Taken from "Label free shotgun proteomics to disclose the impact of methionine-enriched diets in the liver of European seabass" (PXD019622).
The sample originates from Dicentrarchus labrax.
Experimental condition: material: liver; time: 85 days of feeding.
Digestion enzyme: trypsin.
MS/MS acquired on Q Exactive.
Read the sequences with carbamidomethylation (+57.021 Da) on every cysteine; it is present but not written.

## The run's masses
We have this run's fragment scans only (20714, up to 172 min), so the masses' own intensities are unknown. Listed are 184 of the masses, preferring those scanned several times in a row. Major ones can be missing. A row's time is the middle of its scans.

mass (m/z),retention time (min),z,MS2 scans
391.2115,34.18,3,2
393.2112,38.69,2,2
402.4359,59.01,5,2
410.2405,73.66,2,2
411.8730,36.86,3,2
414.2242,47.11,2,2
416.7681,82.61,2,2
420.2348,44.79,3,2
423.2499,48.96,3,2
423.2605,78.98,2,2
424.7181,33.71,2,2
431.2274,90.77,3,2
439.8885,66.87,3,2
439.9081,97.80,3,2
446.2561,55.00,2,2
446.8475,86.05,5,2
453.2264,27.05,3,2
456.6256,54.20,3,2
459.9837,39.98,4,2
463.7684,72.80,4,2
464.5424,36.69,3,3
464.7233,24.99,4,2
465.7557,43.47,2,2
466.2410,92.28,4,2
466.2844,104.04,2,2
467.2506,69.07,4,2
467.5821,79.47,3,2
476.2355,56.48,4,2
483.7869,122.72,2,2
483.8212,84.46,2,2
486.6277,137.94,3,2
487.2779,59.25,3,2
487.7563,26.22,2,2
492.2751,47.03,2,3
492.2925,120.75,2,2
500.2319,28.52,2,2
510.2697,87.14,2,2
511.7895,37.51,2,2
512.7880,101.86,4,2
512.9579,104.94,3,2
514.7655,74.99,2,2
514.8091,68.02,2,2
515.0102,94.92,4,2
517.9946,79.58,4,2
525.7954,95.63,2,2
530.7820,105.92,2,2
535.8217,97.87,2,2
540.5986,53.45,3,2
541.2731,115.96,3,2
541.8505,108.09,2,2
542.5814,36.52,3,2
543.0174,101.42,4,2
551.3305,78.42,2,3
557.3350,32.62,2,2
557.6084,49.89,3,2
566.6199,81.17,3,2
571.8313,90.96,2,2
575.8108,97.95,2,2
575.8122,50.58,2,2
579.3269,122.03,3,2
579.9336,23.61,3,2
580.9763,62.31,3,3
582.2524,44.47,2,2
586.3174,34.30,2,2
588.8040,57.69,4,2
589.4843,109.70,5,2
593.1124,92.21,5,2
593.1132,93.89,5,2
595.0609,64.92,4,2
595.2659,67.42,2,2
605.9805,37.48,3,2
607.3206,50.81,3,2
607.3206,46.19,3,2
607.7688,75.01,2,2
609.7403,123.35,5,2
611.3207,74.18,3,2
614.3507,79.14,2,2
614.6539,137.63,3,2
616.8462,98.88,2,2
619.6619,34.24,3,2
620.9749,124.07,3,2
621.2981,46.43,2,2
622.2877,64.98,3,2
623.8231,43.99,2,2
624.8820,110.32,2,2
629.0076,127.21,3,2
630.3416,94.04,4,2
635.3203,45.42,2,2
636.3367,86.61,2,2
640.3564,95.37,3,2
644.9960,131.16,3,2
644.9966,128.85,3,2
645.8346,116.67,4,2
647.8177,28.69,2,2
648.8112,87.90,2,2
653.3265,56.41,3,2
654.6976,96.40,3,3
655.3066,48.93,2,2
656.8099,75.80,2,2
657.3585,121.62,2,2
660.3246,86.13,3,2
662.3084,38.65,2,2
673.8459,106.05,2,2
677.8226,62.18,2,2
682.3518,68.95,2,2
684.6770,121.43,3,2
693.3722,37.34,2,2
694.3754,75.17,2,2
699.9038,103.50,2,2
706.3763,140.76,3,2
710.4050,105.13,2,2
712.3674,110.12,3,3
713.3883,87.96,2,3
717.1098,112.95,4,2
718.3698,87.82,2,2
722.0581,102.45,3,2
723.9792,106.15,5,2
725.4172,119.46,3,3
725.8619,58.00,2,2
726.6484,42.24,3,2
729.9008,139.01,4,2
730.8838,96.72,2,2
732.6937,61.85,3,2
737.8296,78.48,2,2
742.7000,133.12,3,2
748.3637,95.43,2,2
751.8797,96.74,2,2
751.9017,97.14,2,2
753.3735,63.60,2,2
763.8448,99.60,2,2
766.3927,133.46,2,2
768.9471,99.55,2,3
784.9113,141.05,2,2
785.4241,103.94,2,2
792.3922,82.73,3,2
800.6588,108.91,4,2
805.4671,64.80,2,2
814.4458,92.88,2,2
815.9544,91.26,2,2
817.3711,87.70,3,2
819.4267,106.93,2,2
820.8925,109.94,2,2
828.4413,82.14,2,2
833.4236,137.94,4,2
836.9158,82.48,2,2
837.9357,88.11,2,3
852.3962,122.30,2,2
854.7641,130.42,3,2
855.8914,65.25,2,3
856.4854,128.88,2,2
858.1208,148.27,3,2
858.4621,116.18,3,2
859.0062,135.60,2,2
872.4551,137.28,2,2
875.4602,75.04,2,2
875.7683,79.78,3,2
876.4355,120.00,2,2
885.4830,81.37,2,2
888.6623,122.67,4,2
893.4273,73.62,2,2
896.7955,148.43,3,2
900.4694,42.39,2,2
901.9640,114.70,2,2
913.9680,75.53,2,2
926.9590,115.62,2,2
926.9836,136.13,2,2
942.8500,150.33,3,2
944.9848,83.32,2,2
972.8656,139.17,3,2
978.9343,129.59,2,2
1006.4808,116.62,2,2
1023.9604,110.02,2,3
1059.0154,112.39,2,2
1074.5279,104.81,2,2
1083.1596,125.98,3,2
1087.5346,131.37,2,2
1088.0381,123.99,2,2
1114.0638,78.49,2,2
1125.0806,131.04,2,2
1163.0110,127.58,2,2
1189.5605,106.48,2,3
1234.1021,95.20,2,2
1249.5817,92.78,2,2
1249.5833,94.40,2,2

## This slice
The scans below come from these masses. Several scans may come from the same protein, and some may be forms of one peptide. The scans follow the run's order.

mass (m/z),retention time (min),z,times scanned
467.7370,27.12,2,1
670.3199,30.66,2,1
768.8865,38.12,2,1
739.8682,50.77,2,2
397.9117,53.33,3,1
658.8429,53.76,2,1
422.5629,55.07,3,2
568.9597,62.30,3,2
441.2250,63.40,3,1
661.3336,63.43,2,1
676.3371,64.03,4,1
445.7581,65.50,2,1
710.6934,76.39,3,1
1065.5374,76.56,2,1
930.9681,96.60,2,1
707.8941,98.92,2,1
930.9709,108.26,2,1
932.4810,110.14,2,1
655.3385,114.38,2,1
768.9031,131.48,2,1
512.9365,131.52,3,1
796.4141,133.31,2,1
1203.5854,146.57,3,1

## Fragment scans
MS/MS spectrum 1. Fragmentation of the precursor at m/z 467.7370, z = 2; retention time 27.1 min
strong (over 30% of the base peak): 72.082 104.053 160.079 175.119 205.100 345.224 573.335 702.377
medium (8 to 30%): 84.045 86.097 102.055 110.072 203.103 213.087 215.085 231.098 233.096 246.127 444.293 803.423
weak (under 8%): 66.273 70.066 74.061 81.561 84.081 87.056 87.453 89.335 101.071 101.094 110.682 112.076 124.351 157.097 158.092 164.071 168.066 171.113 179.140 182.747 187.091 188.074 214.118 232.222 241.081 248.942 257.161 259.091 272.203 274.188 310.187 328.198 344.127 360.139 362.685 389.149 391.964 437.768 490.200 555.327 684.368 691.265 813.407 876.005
Explained peaks: y1 (175.12), y2 (274.19), y3 (345.22), y4 (444.29), y5 (573.34), y6 (702.38), y7 (803.42), b2 (233.10), y1-NH3 (158.09), y2-NH3 (257.16), y3-NH3 (328.20), y5-H2O (555.33), y6-H2O (684.37), b2-H2O (215.09), b3-H2O (344.13), a2 (205.10), VA internal (171.11), TE-CO internal (203.10), TE-H2O internal (213.09), TE internal (231.10), EE-H2O internal (241.08), EE internal (259.09), TEE internal (360.14), imm V (72.08), imm T (74.06), imm E-H2O (84.05), imm E (102.06), imm M (104.05)
Match: MTEEVAVR, 99%

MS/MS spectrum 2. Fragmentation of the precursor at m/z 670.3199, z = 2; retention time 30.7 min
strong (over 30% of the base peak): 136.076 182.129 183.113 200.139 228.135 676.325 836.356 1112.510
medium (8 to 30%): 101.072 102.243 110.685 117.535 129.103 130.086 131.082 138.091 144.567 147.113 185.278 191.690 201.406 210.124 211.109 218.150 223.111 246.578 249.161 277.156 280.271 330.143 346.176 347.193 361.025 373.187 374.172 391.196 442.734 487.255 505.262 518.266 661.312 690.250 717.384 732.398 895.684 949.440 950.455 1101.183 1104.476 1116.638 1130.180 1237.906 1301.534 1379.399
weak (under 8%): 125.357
Explained peaks: y1 (147.11), y2 (218.15), y3 (347.19), y5 (505.26), y7 (676.33), y8 (836.36), y9 (949.44), y10 (1112.51), b2 (228.14), b3 (391.20), y1-H2O (129.10), y1-NH3 (130.09), b2-H2O (210.12), b2-NH3 (211.11), b3-H2O (373.19), b3-NH3 (374.17), b4-NH3 (487.26), b10-H2O (1104.48), a1 (101.07), a2 (200.14), precursor-H2O^2+ (661.31), YL-CO internal (249.16), YL internal (277.16), GNSA internal (330.14), imm Y (136.08)
Match: QVYLCGNSAEAK, 99%

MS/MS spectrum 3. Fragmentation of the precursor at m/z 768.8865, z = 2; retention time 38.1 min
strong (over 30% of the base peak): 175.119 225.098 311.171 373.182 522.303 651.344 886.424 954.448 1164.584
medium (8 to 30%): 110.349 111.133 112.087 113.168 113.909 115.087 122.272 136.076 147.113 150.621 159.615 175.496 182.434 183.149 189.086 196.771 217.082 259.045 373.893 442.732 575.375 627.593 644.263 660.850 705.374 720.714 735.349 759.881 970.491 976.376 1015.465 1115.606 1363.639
Explained peaks: y1 (175.12), y4 (522.30), y5 (651.34), y8 (954.45), y10 (1164.58), y11^2+ (660.85), b2 (217.08), b3 (373.18), b8 (886.42), b9 (1015.47), a2 (189.09), precursor-H2O^2+ (759.88), imm R-NH3 (112.09), imm Y (136.08)
Match: SERPLTSDEIYAR, 99%

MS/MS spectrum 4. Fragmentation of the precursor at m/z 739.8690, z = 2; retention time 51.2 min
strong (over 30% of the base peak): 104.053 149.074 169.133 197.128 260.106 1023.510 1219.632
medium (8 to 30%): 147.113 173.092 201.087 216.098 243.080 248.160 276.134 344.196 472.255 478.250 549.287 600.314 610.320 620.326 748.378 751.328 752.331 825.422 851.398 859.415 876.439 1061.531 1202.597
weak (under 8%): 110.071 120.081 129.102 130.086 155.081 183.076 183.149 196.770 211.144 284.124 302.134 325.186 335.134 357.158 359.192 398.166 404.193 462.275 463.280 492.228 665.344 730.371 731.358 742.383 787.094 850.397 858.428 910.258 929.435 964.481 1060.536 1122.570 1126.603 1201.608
Explained peaks: y1 (147.11), y2 (248.16), y4 (478.25), y5 (549.29), y6 (620.33), y7 (748.38), y8 (876.44), y9 (1023.51), y10 (1122.57), y11 (1219.63), y11^2+ (610.32), b2 (260.11), b3 (357.16), b6 (731.36), b7 (859.42), y1-H2O (129.10), y1-NH3 (130.09), y3-H2O (359.19), y7-H2O (730.37), y8-H2O (858.43), y11-H2O (1201.61), y11-NH3 (1202.60), y12-H2O^2+ (665.34), b2-NH3 (243.08), AT-H2O internal (155.08), PV-CO internal (169.13), AT internal (173.09), PV internal (197.13), FQ internal (276.13), QPV internal (325.19), PVF internal (344.20), FQQ internal (404.19), QPVF internal (472.26), PVFQQ internal (600.31), imm M (104.05), imm F (120.08)
Match: MQPVFQQAATETK, 99%
Probably mixed in: EATNPLVMQEESK, 2+, precursor 738.36. Ions: b2 (201.09), b3 (302.13), y4 (492.23), y6 (751.33), y7 (850.40), y9 (1060.54)

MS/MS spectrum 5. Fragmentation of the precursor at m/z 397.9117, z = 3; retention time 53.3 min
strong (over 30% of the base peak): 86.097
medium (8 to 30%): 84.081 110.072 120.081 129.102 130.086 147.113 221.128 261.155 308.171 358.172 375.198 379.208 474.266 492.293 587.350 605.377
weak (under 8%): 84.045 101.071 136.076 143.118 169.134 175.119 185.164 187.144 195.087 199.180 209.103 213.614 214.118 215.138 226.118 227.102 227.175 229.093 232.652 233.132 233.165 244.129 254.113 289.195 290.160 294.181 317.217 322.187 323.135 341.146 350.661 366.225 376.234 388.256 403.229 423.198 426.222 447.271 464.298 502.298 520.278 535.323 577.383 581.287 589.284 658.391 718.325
Explained peaks: y1 (147.11), y2 (261.16), y3 (375.20), y4 (474.27), y5 (587.35), y5^2+ (294.18), b3 (308.17), b4 (379.21), b5 (492.29), b6 (605.38), y1-H2O (129.10), y1-NH3 (130.09), y2-NH3 (244.13), y3-NH3 (358.17), b3-H2O (290.16), a2 (143.12), a5 (464.30), a6 (577.38), LI-CO internal (199.18), HA internal (209.10), VN internal (214.12), LI internal (227.18), NN internal (229.09), LHA internal (322.19), imm K-NH3 (84.08), imm L/I (86.10), imm H (110.07)
Match: GLHALILVNNK, 99%

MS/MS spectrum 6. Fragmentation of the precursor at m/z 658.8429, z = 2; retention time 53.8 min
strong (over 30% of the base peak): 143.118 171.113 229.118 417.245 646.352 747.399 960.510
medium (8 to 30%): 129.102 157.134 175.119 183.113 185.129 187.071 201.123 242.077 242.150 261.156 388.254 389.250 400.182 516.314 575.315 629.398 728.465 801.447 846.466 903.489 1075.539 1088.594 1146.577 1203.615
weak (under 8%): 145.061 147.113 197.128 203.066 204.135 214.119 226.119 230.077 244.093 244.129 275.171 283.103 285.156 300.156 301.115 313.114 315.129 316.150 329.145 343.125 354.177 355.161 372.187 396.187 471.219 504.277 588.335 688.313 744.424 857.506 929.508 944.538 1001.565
Explained peaks: y1 (175.12), y3 (389.25), y4 (504.28), y5 (575.32), y6 (646.35), y7 (747.40), y8 (846.47), y9 (903.49), y10 (960.51), y11 (1075.54), y12 (1146.58), b2 (171.11), b3 (242.15), b6 (471.22), b5-H2O (396.19), a2 (143.12), VT-H2O internal (183.11), AD internal (187.07), VT internal (201.12), GGV internal (214.12), TAA-H2O internal (226.12), DL internal (229.12), DGG internal (230.08), ADG internal (244.09), TAA internal (244.13), ADL internal (300.16), ADGG internal (301.12), DGGV internal (329.15)
Match: AVADGGVTAADLTR, 99%

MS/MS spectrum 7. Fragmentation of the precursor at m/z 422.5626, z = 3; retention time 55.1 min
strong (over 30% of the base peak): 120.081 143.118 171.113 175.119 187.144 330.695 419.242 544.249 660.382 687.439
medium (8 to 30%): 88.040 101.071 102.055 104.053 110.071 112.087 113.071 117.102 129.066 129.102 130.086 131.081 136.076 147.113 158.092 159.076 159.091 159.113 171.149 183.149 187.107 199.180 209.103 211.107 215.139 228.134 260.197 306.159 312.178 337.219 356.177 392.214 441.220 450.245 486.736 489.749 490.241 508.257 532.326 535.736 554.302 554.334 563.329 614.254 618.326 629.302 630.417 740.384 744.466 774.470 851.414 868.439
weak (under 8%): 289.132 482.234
Explained peaks: y1 (175.12), y2 (312.18), y3 (441.22), y4 (554.30), y5 (740.38), y6 (868.44), b2 (171.11), y1-NH3 (158.09), y6-NH3 (851.41), y7-H2O^2+ (489.75), y7-NH3^2+ (490.24), a2 (143.12), imm Q (101.07), imm E (102.06), imm H (110.07), imm R-NH3 (112.09), imm W (159.09)
Match: AVVQQWLEHR, 99%

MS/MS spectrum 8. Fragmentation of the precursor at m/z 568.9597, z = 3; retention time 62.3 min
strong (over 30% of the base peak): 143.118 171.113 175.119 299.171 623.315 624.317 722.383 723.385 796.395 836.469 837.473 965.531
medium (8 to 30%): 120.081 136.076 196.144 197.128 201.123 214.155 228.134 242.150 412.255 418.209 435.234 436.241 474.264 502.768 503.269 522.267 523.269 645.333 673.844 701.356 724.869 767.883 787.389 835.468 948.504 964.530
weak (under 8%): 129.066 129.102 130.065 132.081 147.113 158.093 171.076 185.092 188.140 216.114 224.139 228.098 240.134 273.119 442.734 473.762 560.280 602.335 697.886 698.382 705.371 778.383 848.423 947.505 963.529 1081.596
Explained peaks: y1 (175.12), y8 (848.42), y10^2+ (560.28), y12^2+ (645.33), y13^2+ (673.84), y15^2+ (767.88), y16^2+ (796.40), b2 (171.11), b13^2+ (623.32), y1-NH3 (158.09), y2-NH3 (273.12), y16-H2O^2+ (787.39), b3-H2O (240.13), a2 (143.12), GGL internal (228.13), imm F (120.08)
Match: IGSTGGLDRFPSGGLDR, 99%

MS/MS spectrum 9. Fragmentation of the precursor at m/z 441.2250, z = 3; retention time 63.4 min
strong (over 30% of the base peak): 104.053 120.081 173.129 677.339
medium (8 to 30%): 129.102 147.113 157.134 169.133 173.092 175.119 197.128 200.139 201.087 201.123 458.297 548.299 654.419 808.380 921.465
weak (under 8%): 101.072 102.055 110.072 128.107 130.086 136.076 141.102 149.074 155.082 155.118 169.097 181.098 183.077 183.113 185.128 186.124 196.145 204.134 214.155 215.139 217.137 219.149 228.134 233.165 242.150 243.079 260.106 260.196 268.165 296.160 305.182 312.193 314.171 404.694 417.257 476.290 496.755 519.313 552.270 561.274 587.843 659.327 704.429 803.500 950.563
Explained peaks: y1 (175.12), y3 (417.26), y4 (548.30), y5 (677.34), y6 (808.38), y6^2+ (404.69), y7 (921.47), y8^2+ (496.76), y9^2+ (561.27), b2 (201.12), y5-H2O (659.33), y9-H2O^2+ (552.27), b2-H2O (183.11), a2 (173.13), AL-CO internal (157.13), EA-CO internal (173.09), EA-H2O internal (183.08), AL internal (185.13), EA internal (201.09), IEA-H2O internal (296.16), IEA internal (314.17), imm E (102.06), imm M (104.05)
Match: SIEALMEMNKR, 99%

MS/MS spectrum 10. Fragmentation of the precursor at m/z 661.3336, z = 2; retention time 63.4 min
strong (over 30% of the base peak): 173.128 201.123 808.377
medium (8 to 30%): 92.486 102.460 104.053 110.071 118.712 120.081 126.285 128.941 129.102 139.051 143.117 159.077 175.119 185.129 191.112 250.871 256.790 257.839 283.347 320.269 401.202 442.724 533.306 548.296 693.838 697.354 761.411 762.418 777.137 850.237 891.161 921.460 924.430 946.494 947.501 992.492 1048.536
Same neutral mass as scan 9, in a different charge state and at about the same time. The peaks in common include scan 9's b2, y1, y4, y6 and y7.
Explained peaks: y1 (175.12), y4 (548.30), y6 (808.38), y7 (921.46), y8 (992.49), b2 (201.12), b4 (401.20), a2 (173.13), AL internal (185.13), imm M (104.05)
Match: SIEALMEMNKR, 99%

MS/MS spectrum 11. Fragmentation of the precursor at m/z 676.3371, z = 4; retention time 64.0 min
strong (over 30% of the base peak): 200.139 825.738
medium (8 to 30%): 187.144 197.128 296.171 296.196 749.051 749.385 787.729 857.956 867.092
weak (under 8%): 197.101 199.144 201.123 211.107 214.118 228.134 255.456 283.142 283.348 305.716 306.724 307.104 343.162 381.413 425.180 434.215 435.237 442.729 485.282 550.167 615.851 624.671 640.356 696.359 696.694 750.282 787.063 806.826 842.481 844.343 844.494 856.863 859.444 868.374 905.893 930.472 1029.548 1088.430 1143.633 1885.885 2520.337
Explained peaks: y3 (435.24), y4^2+ (296.17), y11^2+ (615.85), y15^2+ (857.96), y18^3+ (696.36), y20^3+ (749.05), y22^3+ (825.74), b2 (228.13), b3 (343.16), y7-NH3 (859.44), y8-NH3 (930.47), y9-NH3 (1029.55), b2-NH3 (211.11), a2 (200.14), y18^3+ isotope (696.69), y20^3+ isotope (749.39)
Match: NIDDGTTDRPYSHALVAGIDRYPR, 90%

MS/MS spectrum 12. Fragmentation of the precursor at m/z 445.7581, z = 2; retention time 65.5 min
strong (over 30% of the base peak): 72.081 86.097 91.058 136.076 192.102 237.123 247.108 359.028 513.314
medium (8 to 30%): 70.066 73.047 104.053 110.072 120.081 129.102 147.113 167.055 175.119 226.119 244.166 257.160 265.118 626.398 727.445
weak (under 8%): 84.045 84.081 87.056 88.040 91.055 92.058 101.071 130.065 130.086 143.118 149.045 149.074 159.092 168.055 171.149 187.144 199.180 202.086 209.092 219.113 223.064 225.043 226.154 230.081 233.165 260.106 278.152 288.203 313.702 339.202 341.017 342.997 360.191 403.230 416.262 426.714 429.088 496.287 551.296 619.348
Explained peaks: y1 (175.12), y2 (288.20), y3 (416.26), y4 (513.31), y4^2+ (257.16), y5 (626.40), y5^2+ (313.70), y6 (727.45), b2 (265.12), y4-NH3 (496.29), b2-H2O (247.11), b3-H2O (360.19), a2 (237.12), PQ internal (226.12), LPQ internal (339.20), imm P (70.07), imm Q-NH3 (84.05), imm L/I (86.10), imm Q (101.07), imm Y (136.08)
Match: YTLPQLR, 99%

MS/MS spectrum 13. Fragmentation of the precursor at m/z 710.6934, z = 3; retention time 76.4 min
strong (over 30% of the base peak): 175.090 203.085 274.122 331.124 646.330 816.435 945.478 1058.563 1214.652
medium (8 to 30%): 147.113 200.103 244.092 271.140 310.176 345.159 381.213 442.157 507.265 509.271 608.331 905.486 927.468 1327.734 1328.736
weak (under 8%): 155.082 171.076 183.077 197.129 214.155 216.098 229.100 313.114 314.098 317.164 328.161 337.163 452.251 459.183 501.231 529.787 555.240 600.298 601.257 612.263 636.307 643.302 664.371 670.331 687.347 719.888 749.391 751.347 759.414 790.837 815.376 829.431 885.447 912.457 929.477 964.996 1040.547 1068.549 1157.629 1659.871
Explained peaks: y1 (147.11), y2 (310.18), y3 (381.21), y4 (452.25), y5 (509.27), y6 (646.33), y7 (759.41), y8 (816.44), y9 (945.48), y10 (1058.56), y10^2+ (529.79), y11 (1157.63), y12 (1214.65), y13 (1327.73), y13^2+ (664.37), y16^2+ (829.43), b2 (203.09), b3 (274.12), b4 (345.16), y9-H2O (927.47), y10-H2O (1040.55), y14-NH3^2+ (719.89), a2 (175.09), a4 (317.16), AQ internal (200.10), QS internal (216.10), DQ internal (244.09), AAQ internal (271.14), QSD-H2O internal (313.11), QSD internal (331.12), HGAA internal (337.16), QSDQ internal (459.18), y13 isotope (1328.74)
Match: AMAAQSDQIGVIEGLHGAAYK, 99%

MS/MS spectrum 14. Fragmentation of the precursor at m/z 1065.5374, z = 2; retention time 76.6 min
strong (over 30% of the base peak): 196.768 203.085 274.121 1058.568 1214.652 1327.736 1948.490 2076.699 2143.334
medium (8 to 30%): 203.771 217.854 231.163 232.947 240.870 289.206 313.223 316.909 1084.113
Same neutral mass as scan 13, at another charge and at about the same time. Recurring here: that scan's b2, b3, y10, y12 and y13.
Explained peaks: y10 (1058.57), y12 (1214.65), y13 (1327.74), b2 (203.09), b3 (274.12)
Match: AMAAQSDQIGVIEGLHGAAYK, 90%

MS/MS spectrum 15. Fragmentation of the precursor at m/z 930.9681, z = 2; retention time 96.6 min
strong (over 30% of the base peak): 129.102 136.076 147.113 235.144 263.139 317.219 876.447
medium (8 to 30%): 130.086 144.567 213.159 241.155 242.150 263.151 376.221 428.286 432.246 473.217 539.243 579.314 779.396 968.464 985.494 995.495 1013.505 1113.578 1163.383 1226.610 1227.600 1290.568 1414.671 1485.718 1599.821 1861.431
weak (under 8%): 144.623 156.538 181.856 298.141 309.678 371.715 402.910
Explained peaks: y1 (147.11), y3 (317.22), y4 (432.25), y5 (579.31), y7 (779.40), y8 (876.45), y9 (1013.51), y11 (1226.61), y13 (1414.67), y14 (1485.72), b2 (263.14), b3 (376.22), b9 (985.49), y1-H2O (129.10), y1-NH3 (130.09), y9-H2O (995.50), b9-NH3 (968.46), a2 (235.14), VL internal (213.16), LAG internal (242.15), PAE internal (298.14), imm Y (136.08)
Match: YVLAGMNVHPAEFDGLK, 99%

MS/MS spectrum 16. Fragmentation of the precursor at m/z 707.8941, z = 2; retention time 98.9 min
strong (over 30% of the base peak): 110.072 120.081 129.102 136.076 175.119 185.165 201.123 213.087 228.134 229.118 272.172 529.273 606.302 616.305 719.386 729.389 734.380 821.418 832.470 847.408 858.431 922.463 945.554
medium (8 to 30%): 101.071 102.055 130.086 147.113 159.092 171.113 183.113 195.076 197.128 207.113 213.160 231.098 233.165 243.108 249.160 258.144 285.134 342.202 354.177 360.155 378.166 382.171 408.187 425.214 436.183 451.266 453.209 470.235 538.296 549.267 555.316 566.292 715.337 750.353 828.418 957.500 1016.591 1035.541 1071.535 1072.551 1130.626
Explained peaks: y1 (175.12), y5 (606.30), y6 (719.39), y7 (832.47), y8 (945.55), y9 (1016.59), y10 (1130.63), b2 (171.11), b5 (470.24), b4-NH3 (382.17), b5-NH3 (453.21), b6-NH3 (566.29)
Match: LGNNALLLNSVMR, 99%
Probably mixed in: DLLNVELSPGAER, 2+, precursor 706.88. Ions: b2 (229.12), b3 (342.20), y5 (529.27), b5 (555.32), y6 (616.31), y7 (729.39), y8 (858.43), y9 (957.50), y10 (1071.54)

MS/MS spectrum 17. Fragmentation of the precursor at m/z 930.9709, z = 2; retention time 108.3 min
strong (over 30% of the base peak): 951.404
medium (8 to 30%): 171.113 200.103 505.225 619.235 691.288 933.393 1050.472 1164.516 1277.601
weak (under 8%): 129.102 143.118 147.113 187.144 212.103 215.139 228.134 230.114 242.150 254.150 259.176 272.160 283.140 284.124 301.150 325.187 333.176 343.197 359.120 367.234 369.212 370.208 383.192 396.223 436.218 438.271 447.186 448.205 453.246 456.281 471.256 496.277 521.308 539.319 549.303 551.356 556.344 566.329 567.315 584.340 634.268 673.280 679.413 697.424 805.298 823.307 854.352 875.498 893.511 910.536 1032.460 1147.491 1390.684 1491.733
Explained peaks: y1 (147.11), y3 (333.18), y4 (448.21), y5 (505.23), y6 (634.27), y7 (691.29), y8 (854.35), y9 (951.40), y10 (1050.47), y11 (1164.52), y12 (1277.60), y13 (1390.68), y14 (1491.73), b2 (171.11), b3 (242.15), b4 (370.21), b5 (471.26), b6 (584.34), b7 (697.42), b9 (910.54), y1-H2O (129.10), y7-H2O (673.28), y9-H2O (933.39), y10-H2O (1032.46), y11-NH3 (1147.49), b5-H2O (453.25), b6-H2O (566.33), b6-NH3 (567.32), b7-H2O (679.41), b9-NH3 (893.51), a2 (143.12), a6 (556.34), TL-CO internal (187.14), AQ internal (200.10), QT-H2O internal (212.10), TL internal (215.14), LN internal (228.13), QT internal (230.11), AQT-H2O internal (283.14), AQT internal (301.15), QTL-H2O internal (325.19), QTL internal (343.20), GEGD internal (359.12), PYGE internal (447.19), QTLL internal (456.28), PYGEGD internal (619.24)
Match: GLAQTLLNVPYGEGDGEK, 99%

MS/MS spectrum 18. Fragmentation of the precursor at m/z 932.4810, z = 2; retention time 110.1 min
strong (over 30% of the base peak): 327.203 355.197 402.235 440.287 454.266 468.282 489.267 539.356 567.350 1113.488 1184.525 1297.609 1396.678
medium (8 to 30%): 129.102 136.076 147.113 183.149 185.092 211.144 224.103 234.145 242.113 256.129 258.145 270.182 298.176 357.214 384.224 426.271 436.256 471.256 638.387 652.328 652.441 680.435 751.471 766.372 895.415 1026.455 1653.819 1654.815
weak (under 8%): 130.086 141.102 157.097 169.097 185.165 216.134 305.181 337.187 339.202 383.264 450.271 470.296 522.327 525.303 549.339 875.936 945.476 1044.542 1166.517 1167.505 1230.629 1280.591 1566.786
Explained peaks: y1 (147.11), y2 (234.15), y3 (305.18), y4 (402.24), y5 (489.27), y6 (652.33), y7 (766.37), y8 (895.42), y9 (1026.46), y10 (1113.49), y11 (1184.53), y12 (1297.61), y13 (1396.68), y15 (1566.79), y16 (1653.82), y17^2+ (875.94), b2 (211.14), b3 (298.18), b4 (355.20), b5 (468.28), b6 (567.35), b7 (680.44), b8 (751.47), y1-H2O (129.10), y1-NH3 (130.09), y2-H2O (216.13), y4-H2O (384.22), y5-H2O (471.26), y11-H2O (1166.52), y11-NH3 (1167.51), y12-NH3 (1280.59), b4-H2O (337.19), b5-H2O (450.27), b6-H2O (549.34), a2 (183.15), a3 (270.18), a4 (327.20), a5 (440.29), a6 (539.36), a7 (652.44), PA-CO internal (141.10), PS-CO internal (157.10), PA internal (169.10), PS internal (185.09), PSG-H2O internal (224.10), PSG internal (242.11), SPA internal (256.13), SGL internal (258.15), SGLV internal (357.21), GLVI internal (383.26), PSGLV internal (454.27), imm Y (136.08), y16 isotope (1654.82)
Match: LPSGLVIASMENYSPASK, 99%

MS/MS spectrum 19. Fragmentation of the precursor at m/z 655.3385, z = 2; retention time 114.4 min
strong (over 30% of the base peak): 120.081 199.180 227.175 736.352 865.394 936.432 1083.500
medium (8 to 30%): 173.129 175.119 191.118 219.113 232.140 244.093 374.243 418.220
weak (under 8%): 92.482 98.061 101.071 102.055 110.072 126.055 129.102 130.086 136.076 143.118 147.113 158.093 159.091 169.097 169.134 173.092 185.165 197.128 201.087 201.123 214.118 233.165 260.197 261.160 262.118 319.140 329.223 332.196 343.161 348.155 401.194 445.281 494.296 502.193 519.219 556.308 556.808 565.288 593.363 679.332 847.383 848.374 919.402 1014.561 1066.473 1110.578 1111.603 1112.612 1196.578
Explained peaks: y1 (175.12), y2 (232.14), y3 (418.22), y4 (565.29), y5 (679.33), y6 (736.35), y7 (865.39), y8 (936.43), y9 (1083.50), y10 (1196.58), b2 (227.18), b3 (374.24), b4 (445.28), y1-NH3 (158.09), y3-NH3 (401.19), y7-H2O (847.38), y7-NH3 (848.37), y8-NH3 (919.40), y9-NH3 (1066.47), b5-H2O (556.31), a2 (199.18), AE-CO internal (173.09), FA-CO internal (191.12), AE internal (201.09), FA internal (219.11), IF-CO internal (233.17), IF internal (261.16), NF internal (262.12), GNF internal (319.14), IFA internal (332.20), FAE internal (348.16), imm E (102.06), imm F (120.08), imm W (159.09)
Match: IIFAEGNFWGR, 99%

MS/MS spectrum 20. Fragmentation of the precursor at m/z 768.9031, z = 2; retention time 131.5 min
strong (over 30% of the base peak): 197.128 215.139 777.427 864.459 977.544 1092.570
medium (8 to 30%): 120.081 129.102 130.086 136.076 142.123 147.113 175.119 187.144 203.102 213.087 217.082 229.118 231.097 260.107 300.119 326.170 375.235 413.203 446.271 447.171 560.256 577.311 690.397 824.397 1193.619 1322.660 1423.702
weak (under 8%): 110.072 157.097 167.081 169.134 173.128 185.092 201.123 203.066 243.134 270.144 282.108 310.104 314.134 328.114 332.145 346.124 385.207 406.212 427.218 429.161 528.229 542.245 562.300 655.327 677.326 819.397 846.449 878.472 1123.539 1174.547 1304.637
Explained peaks: y1 (175.12), y3 (375.24), y4 (446.27), y5 (577.31), y6 (690.40), y7 (777.43), y8 (864.46), y9 (977.54), y10 (1092.57), y11 (1193.62), y12 (1322.66), y13 (1423.70), b2 (215.14), b5 (560.26), y8-H2O (846.45), b2-H2O (197.13), b3-H2O (326.17), b4-H2O (427.22), b5-H2O (542.25), b6-H2O (655.33), a2 (187.14), LS-CO internal (173.13), LS internal (201.12), TE-CO internal (203.10), TE-H2O internal (213.09), TD internal (217.08), DL internal (229.12), TE internal (231.10), TET-H2O internal (314.13), ETD-H2O internal (328.11), TET internal (332.15), ETD internal (346.12), TETD internal (447.17)
Match: ITETDLSSLMASIR, 99%

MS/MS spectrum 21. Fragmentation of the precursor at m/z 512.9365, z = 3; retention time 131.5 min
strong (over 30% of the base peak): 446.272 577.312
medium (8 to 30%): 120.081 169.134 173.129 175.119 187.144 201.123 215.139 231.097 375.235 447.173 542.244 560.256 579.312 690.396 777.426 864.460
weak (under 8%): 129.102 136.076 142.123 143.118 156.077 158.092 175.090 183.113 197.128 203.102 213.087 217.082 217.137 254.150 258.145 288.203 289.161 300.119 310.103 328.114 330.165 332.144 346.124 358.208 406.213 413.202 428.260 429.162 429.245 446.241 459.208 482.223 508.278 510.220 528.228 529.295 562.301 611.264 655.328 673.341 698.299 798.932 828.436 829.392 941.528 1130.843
Same neutral mass as scan 20, in a different charge state and at about the same time. Recurring here: that scan's b5, y1, y3, y4, y5, y6, y7 and y8.
Explained peaks: y1 (175.12), y2 (288.20), y3 (375.24), y4 (446.27), y5 (577.31), y5^2+ (289.16), y6 (690.40), y7 (777.43), y8 (864.46), b2 (215.14), b5 (560.26), b6 (673.34), y1-NH3 (158.09), y3-NH3 (358.21), y4-H2O (428.26), y4-NH3 (429.25), b2-H2O (197.13), b5-H2O (542.24), b6-H2O (655.33), b8-H2O (829.39), a2 (187.14), LS-CO internal (173.13), LS-H2O internal (183.11), LS internal (201.12), TE-CO internal (203.10), TE-H2O internal (213.09), TD internal (217.08), TE internal (231.10), ETD-H2O internal (328.11), TDL internal (330.17), TET internal (332.14), ETD internal (346.12), TETD internal (447.17), ETDL internal (459.21)
Match: ITETDLSSLMASIR, 99%

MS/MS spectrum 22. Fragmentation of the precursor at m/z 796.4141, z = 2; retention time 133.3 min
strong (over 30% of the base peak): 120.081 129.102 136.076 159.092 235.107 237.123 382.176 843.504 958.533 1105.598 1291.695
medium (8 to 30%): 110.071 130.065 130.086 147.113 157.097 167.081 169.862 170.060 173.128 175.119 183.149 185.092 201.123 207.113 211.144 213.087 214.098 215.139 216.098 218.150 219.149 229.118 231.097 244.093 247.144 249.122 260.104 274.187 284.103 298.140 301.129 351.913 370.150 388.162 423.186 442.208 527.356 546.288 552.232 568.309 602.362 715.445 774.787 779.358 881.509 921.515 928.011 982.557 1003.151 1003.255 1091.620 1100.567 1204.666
Explained peaks: y1 (175.12), y2 (274.19), y5 (602.36), y6 (715.45), y7 (843.50), y8 (958.53), y9 (1105.60), y10 (1204.67), y11 (1291.70), b2 (301.13), b3 (388.16), b2-NH3 (284.10), b3-H2O (370.15), imm F (120.08), imm W (159.09)
Match: WNSVFDQLTQVVR, 99%

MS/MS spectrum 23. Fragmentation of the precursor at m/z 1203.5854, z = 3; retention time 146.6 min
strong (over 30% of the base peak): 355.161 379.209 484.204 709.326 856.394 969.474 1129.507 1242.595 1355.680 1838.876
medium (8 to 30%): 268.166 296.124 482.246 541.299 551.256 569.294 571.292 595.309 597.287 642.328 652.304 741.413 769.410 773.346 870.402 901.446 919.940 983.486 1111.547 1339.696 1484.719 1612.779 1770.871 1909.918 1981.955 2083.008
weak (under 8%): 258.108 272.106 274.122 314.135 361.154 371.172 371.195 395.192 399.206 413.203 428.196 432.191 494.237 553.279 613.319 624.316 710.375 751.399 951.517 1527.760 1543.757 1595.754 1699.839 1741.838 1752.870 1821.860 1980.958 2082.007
Explained peaks: y3 (379.21), y4 (494.24), y5 (551.26), y6 (652.30), y7 (709.33), y8 (856.39), y9 (969.47), y10 (1129.51), y11 (1242.60), y12 (1355.68), y13 (1484.72), y14 (1612.78), y15 (1741.84), y16 (1838.88), y16^2+ (919.94), y17 (1909.92), y18 (1980.96), y19 (2082.01), b7 (769.41), b12 (1339.70), b14 (1527.76), b16 (1699.84), b17 (1770.87), y14-NH3 (1595.75), y16-NH3 (1821.86), b7-H2O (751.40), b9-H2O (951.52), b10-H2O (1111.55), b17-H2O (1752.87), a7 (741.41), EQ internal (258.11), PLG internal (268.17), LC internal (274.12), PES-H2O internal (296.12), PES internal (314.14), PEQ internal (355.16), SLC internal (361.15), LCP internal (371.17), QEL internal (371.20), PLGM internal (399.21), PESV internal (413.20), CPLG internal (428.20), PEQE internal (484.20), PLGMTA internal (571.29), PEQEL internal (597.29), PESVSL internal (613.32), PEQELL internal (710.38), y18 isotope (1981.96), y19 isotope (2083.01)
Match: EVKPESVSLCPLGMTAAPEQELLCIFGTGDFGR, 99%

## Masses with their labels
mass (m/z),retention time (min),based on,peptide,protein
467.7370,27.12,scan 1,MTEEVAVR,Arylformamidase (A0A8P4KL81)
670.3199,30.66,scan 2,QVYLCGNSAEAK,STEAP family member 4 (A0A8C4EMN5)
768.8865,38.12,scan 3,SERPLTSDEIYAR,oat
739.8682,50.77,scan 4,MQPVFQQAATETK,pdia5
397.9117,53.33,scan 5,GLHALILVNNK,dcn
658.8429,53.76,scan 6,AVADGGVTAADLTR,uqcrc2b
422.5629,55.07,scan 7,AVVQQWLEHR,EEF1E1
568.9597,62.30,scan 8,IGSTGGLDRFPSGGLDR,hnrnpm
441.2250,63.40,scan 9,SIEALMEMNKR,"Discs, large homolog 3 (Drosophila) (A0A8C4HQ77)"
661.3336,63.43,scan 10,SIEALMEMNKR,"Discs, large homolog 3 (Drosophila) (A0A8C4HQ77)"
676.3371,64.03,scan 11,NIDDGTTDRPYSHALVAGIDRYPR,rpl27
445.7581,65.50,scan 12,YTLPQLR,pdia5
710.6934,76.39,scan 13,AMAAQSDQIGVIEGLHGAAYK,uqcrc2b
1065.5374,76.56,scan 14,AMAAQSDQIGVIEGLHGAAYK,uqcrc2b
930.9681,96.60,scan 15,YVLAGMNVHPAEFDGLK,pdia5
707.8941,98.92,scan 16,LGNNALLLNSVMR,VPS35 endosomal protein-sorting factor-like (E6ZGL1)
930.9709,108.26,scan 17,GLAQTLLNVPYGEGDGEK,Arylformamidase (A0A8P4KL81)
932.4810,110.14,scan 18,LPSGLVIASMENYSPASK,uqcrc2b
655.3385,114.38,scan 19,IIFAEGNFWGR,oat
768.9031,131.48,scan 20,ITETDLSSLMASIR,"Filamin C, gamma b (actin binding protein 280) (A0A8C4HEM5)"
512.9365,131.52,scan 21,ITETDLSSLMASIR,"Filamin C, gamma b (actin binding protein 280) (A0A8C4HEM5)"
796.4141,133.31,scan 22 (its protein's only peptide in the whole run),WNSVFDQLTQVVR,map2k4a (rests on one peptide)
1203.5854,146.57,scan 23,EVKPESVSLCPLGMTAAPEQELLCIFGTGDFGR,STEAP family member 4 (A0A8C4EMN5)

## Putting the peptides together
- Scans 1 and 17: 2 peptides of Arylformamidase (A0A8P4KL81). These scans cover residues 47-64 and 185-192 of its 276 residues.
- Scans 2 and 23: 2 peptides of STEAP family member 4 (LOC127366687, A0A8C4EMN5). These scans cover residues 4-36 and 156-167 of its 504 residues.
- Scans 3 and 19: 2 peptides of Ornithine aminotransferase (oat, A0A8C4DZL8). These scans cover residues 39-51 and 175-185 of its 444 residues.
- Scans 4, 12 and 15: 3 peptides of Protein disulfide-isomerase A5 (pdia5, A0A8C4E663). These scans cover residues 196-208, 211-227 and 373-379 of its 528 residues.
- Scans 6, 13, 14 and 18: 3 peptides of Ubiquinol-cytochrome c reductase core protein 2b (uqcrc2b, A0A8C4GX92). These scans cover residues 49-66, 169-189 and 366-379 of its 459 residues.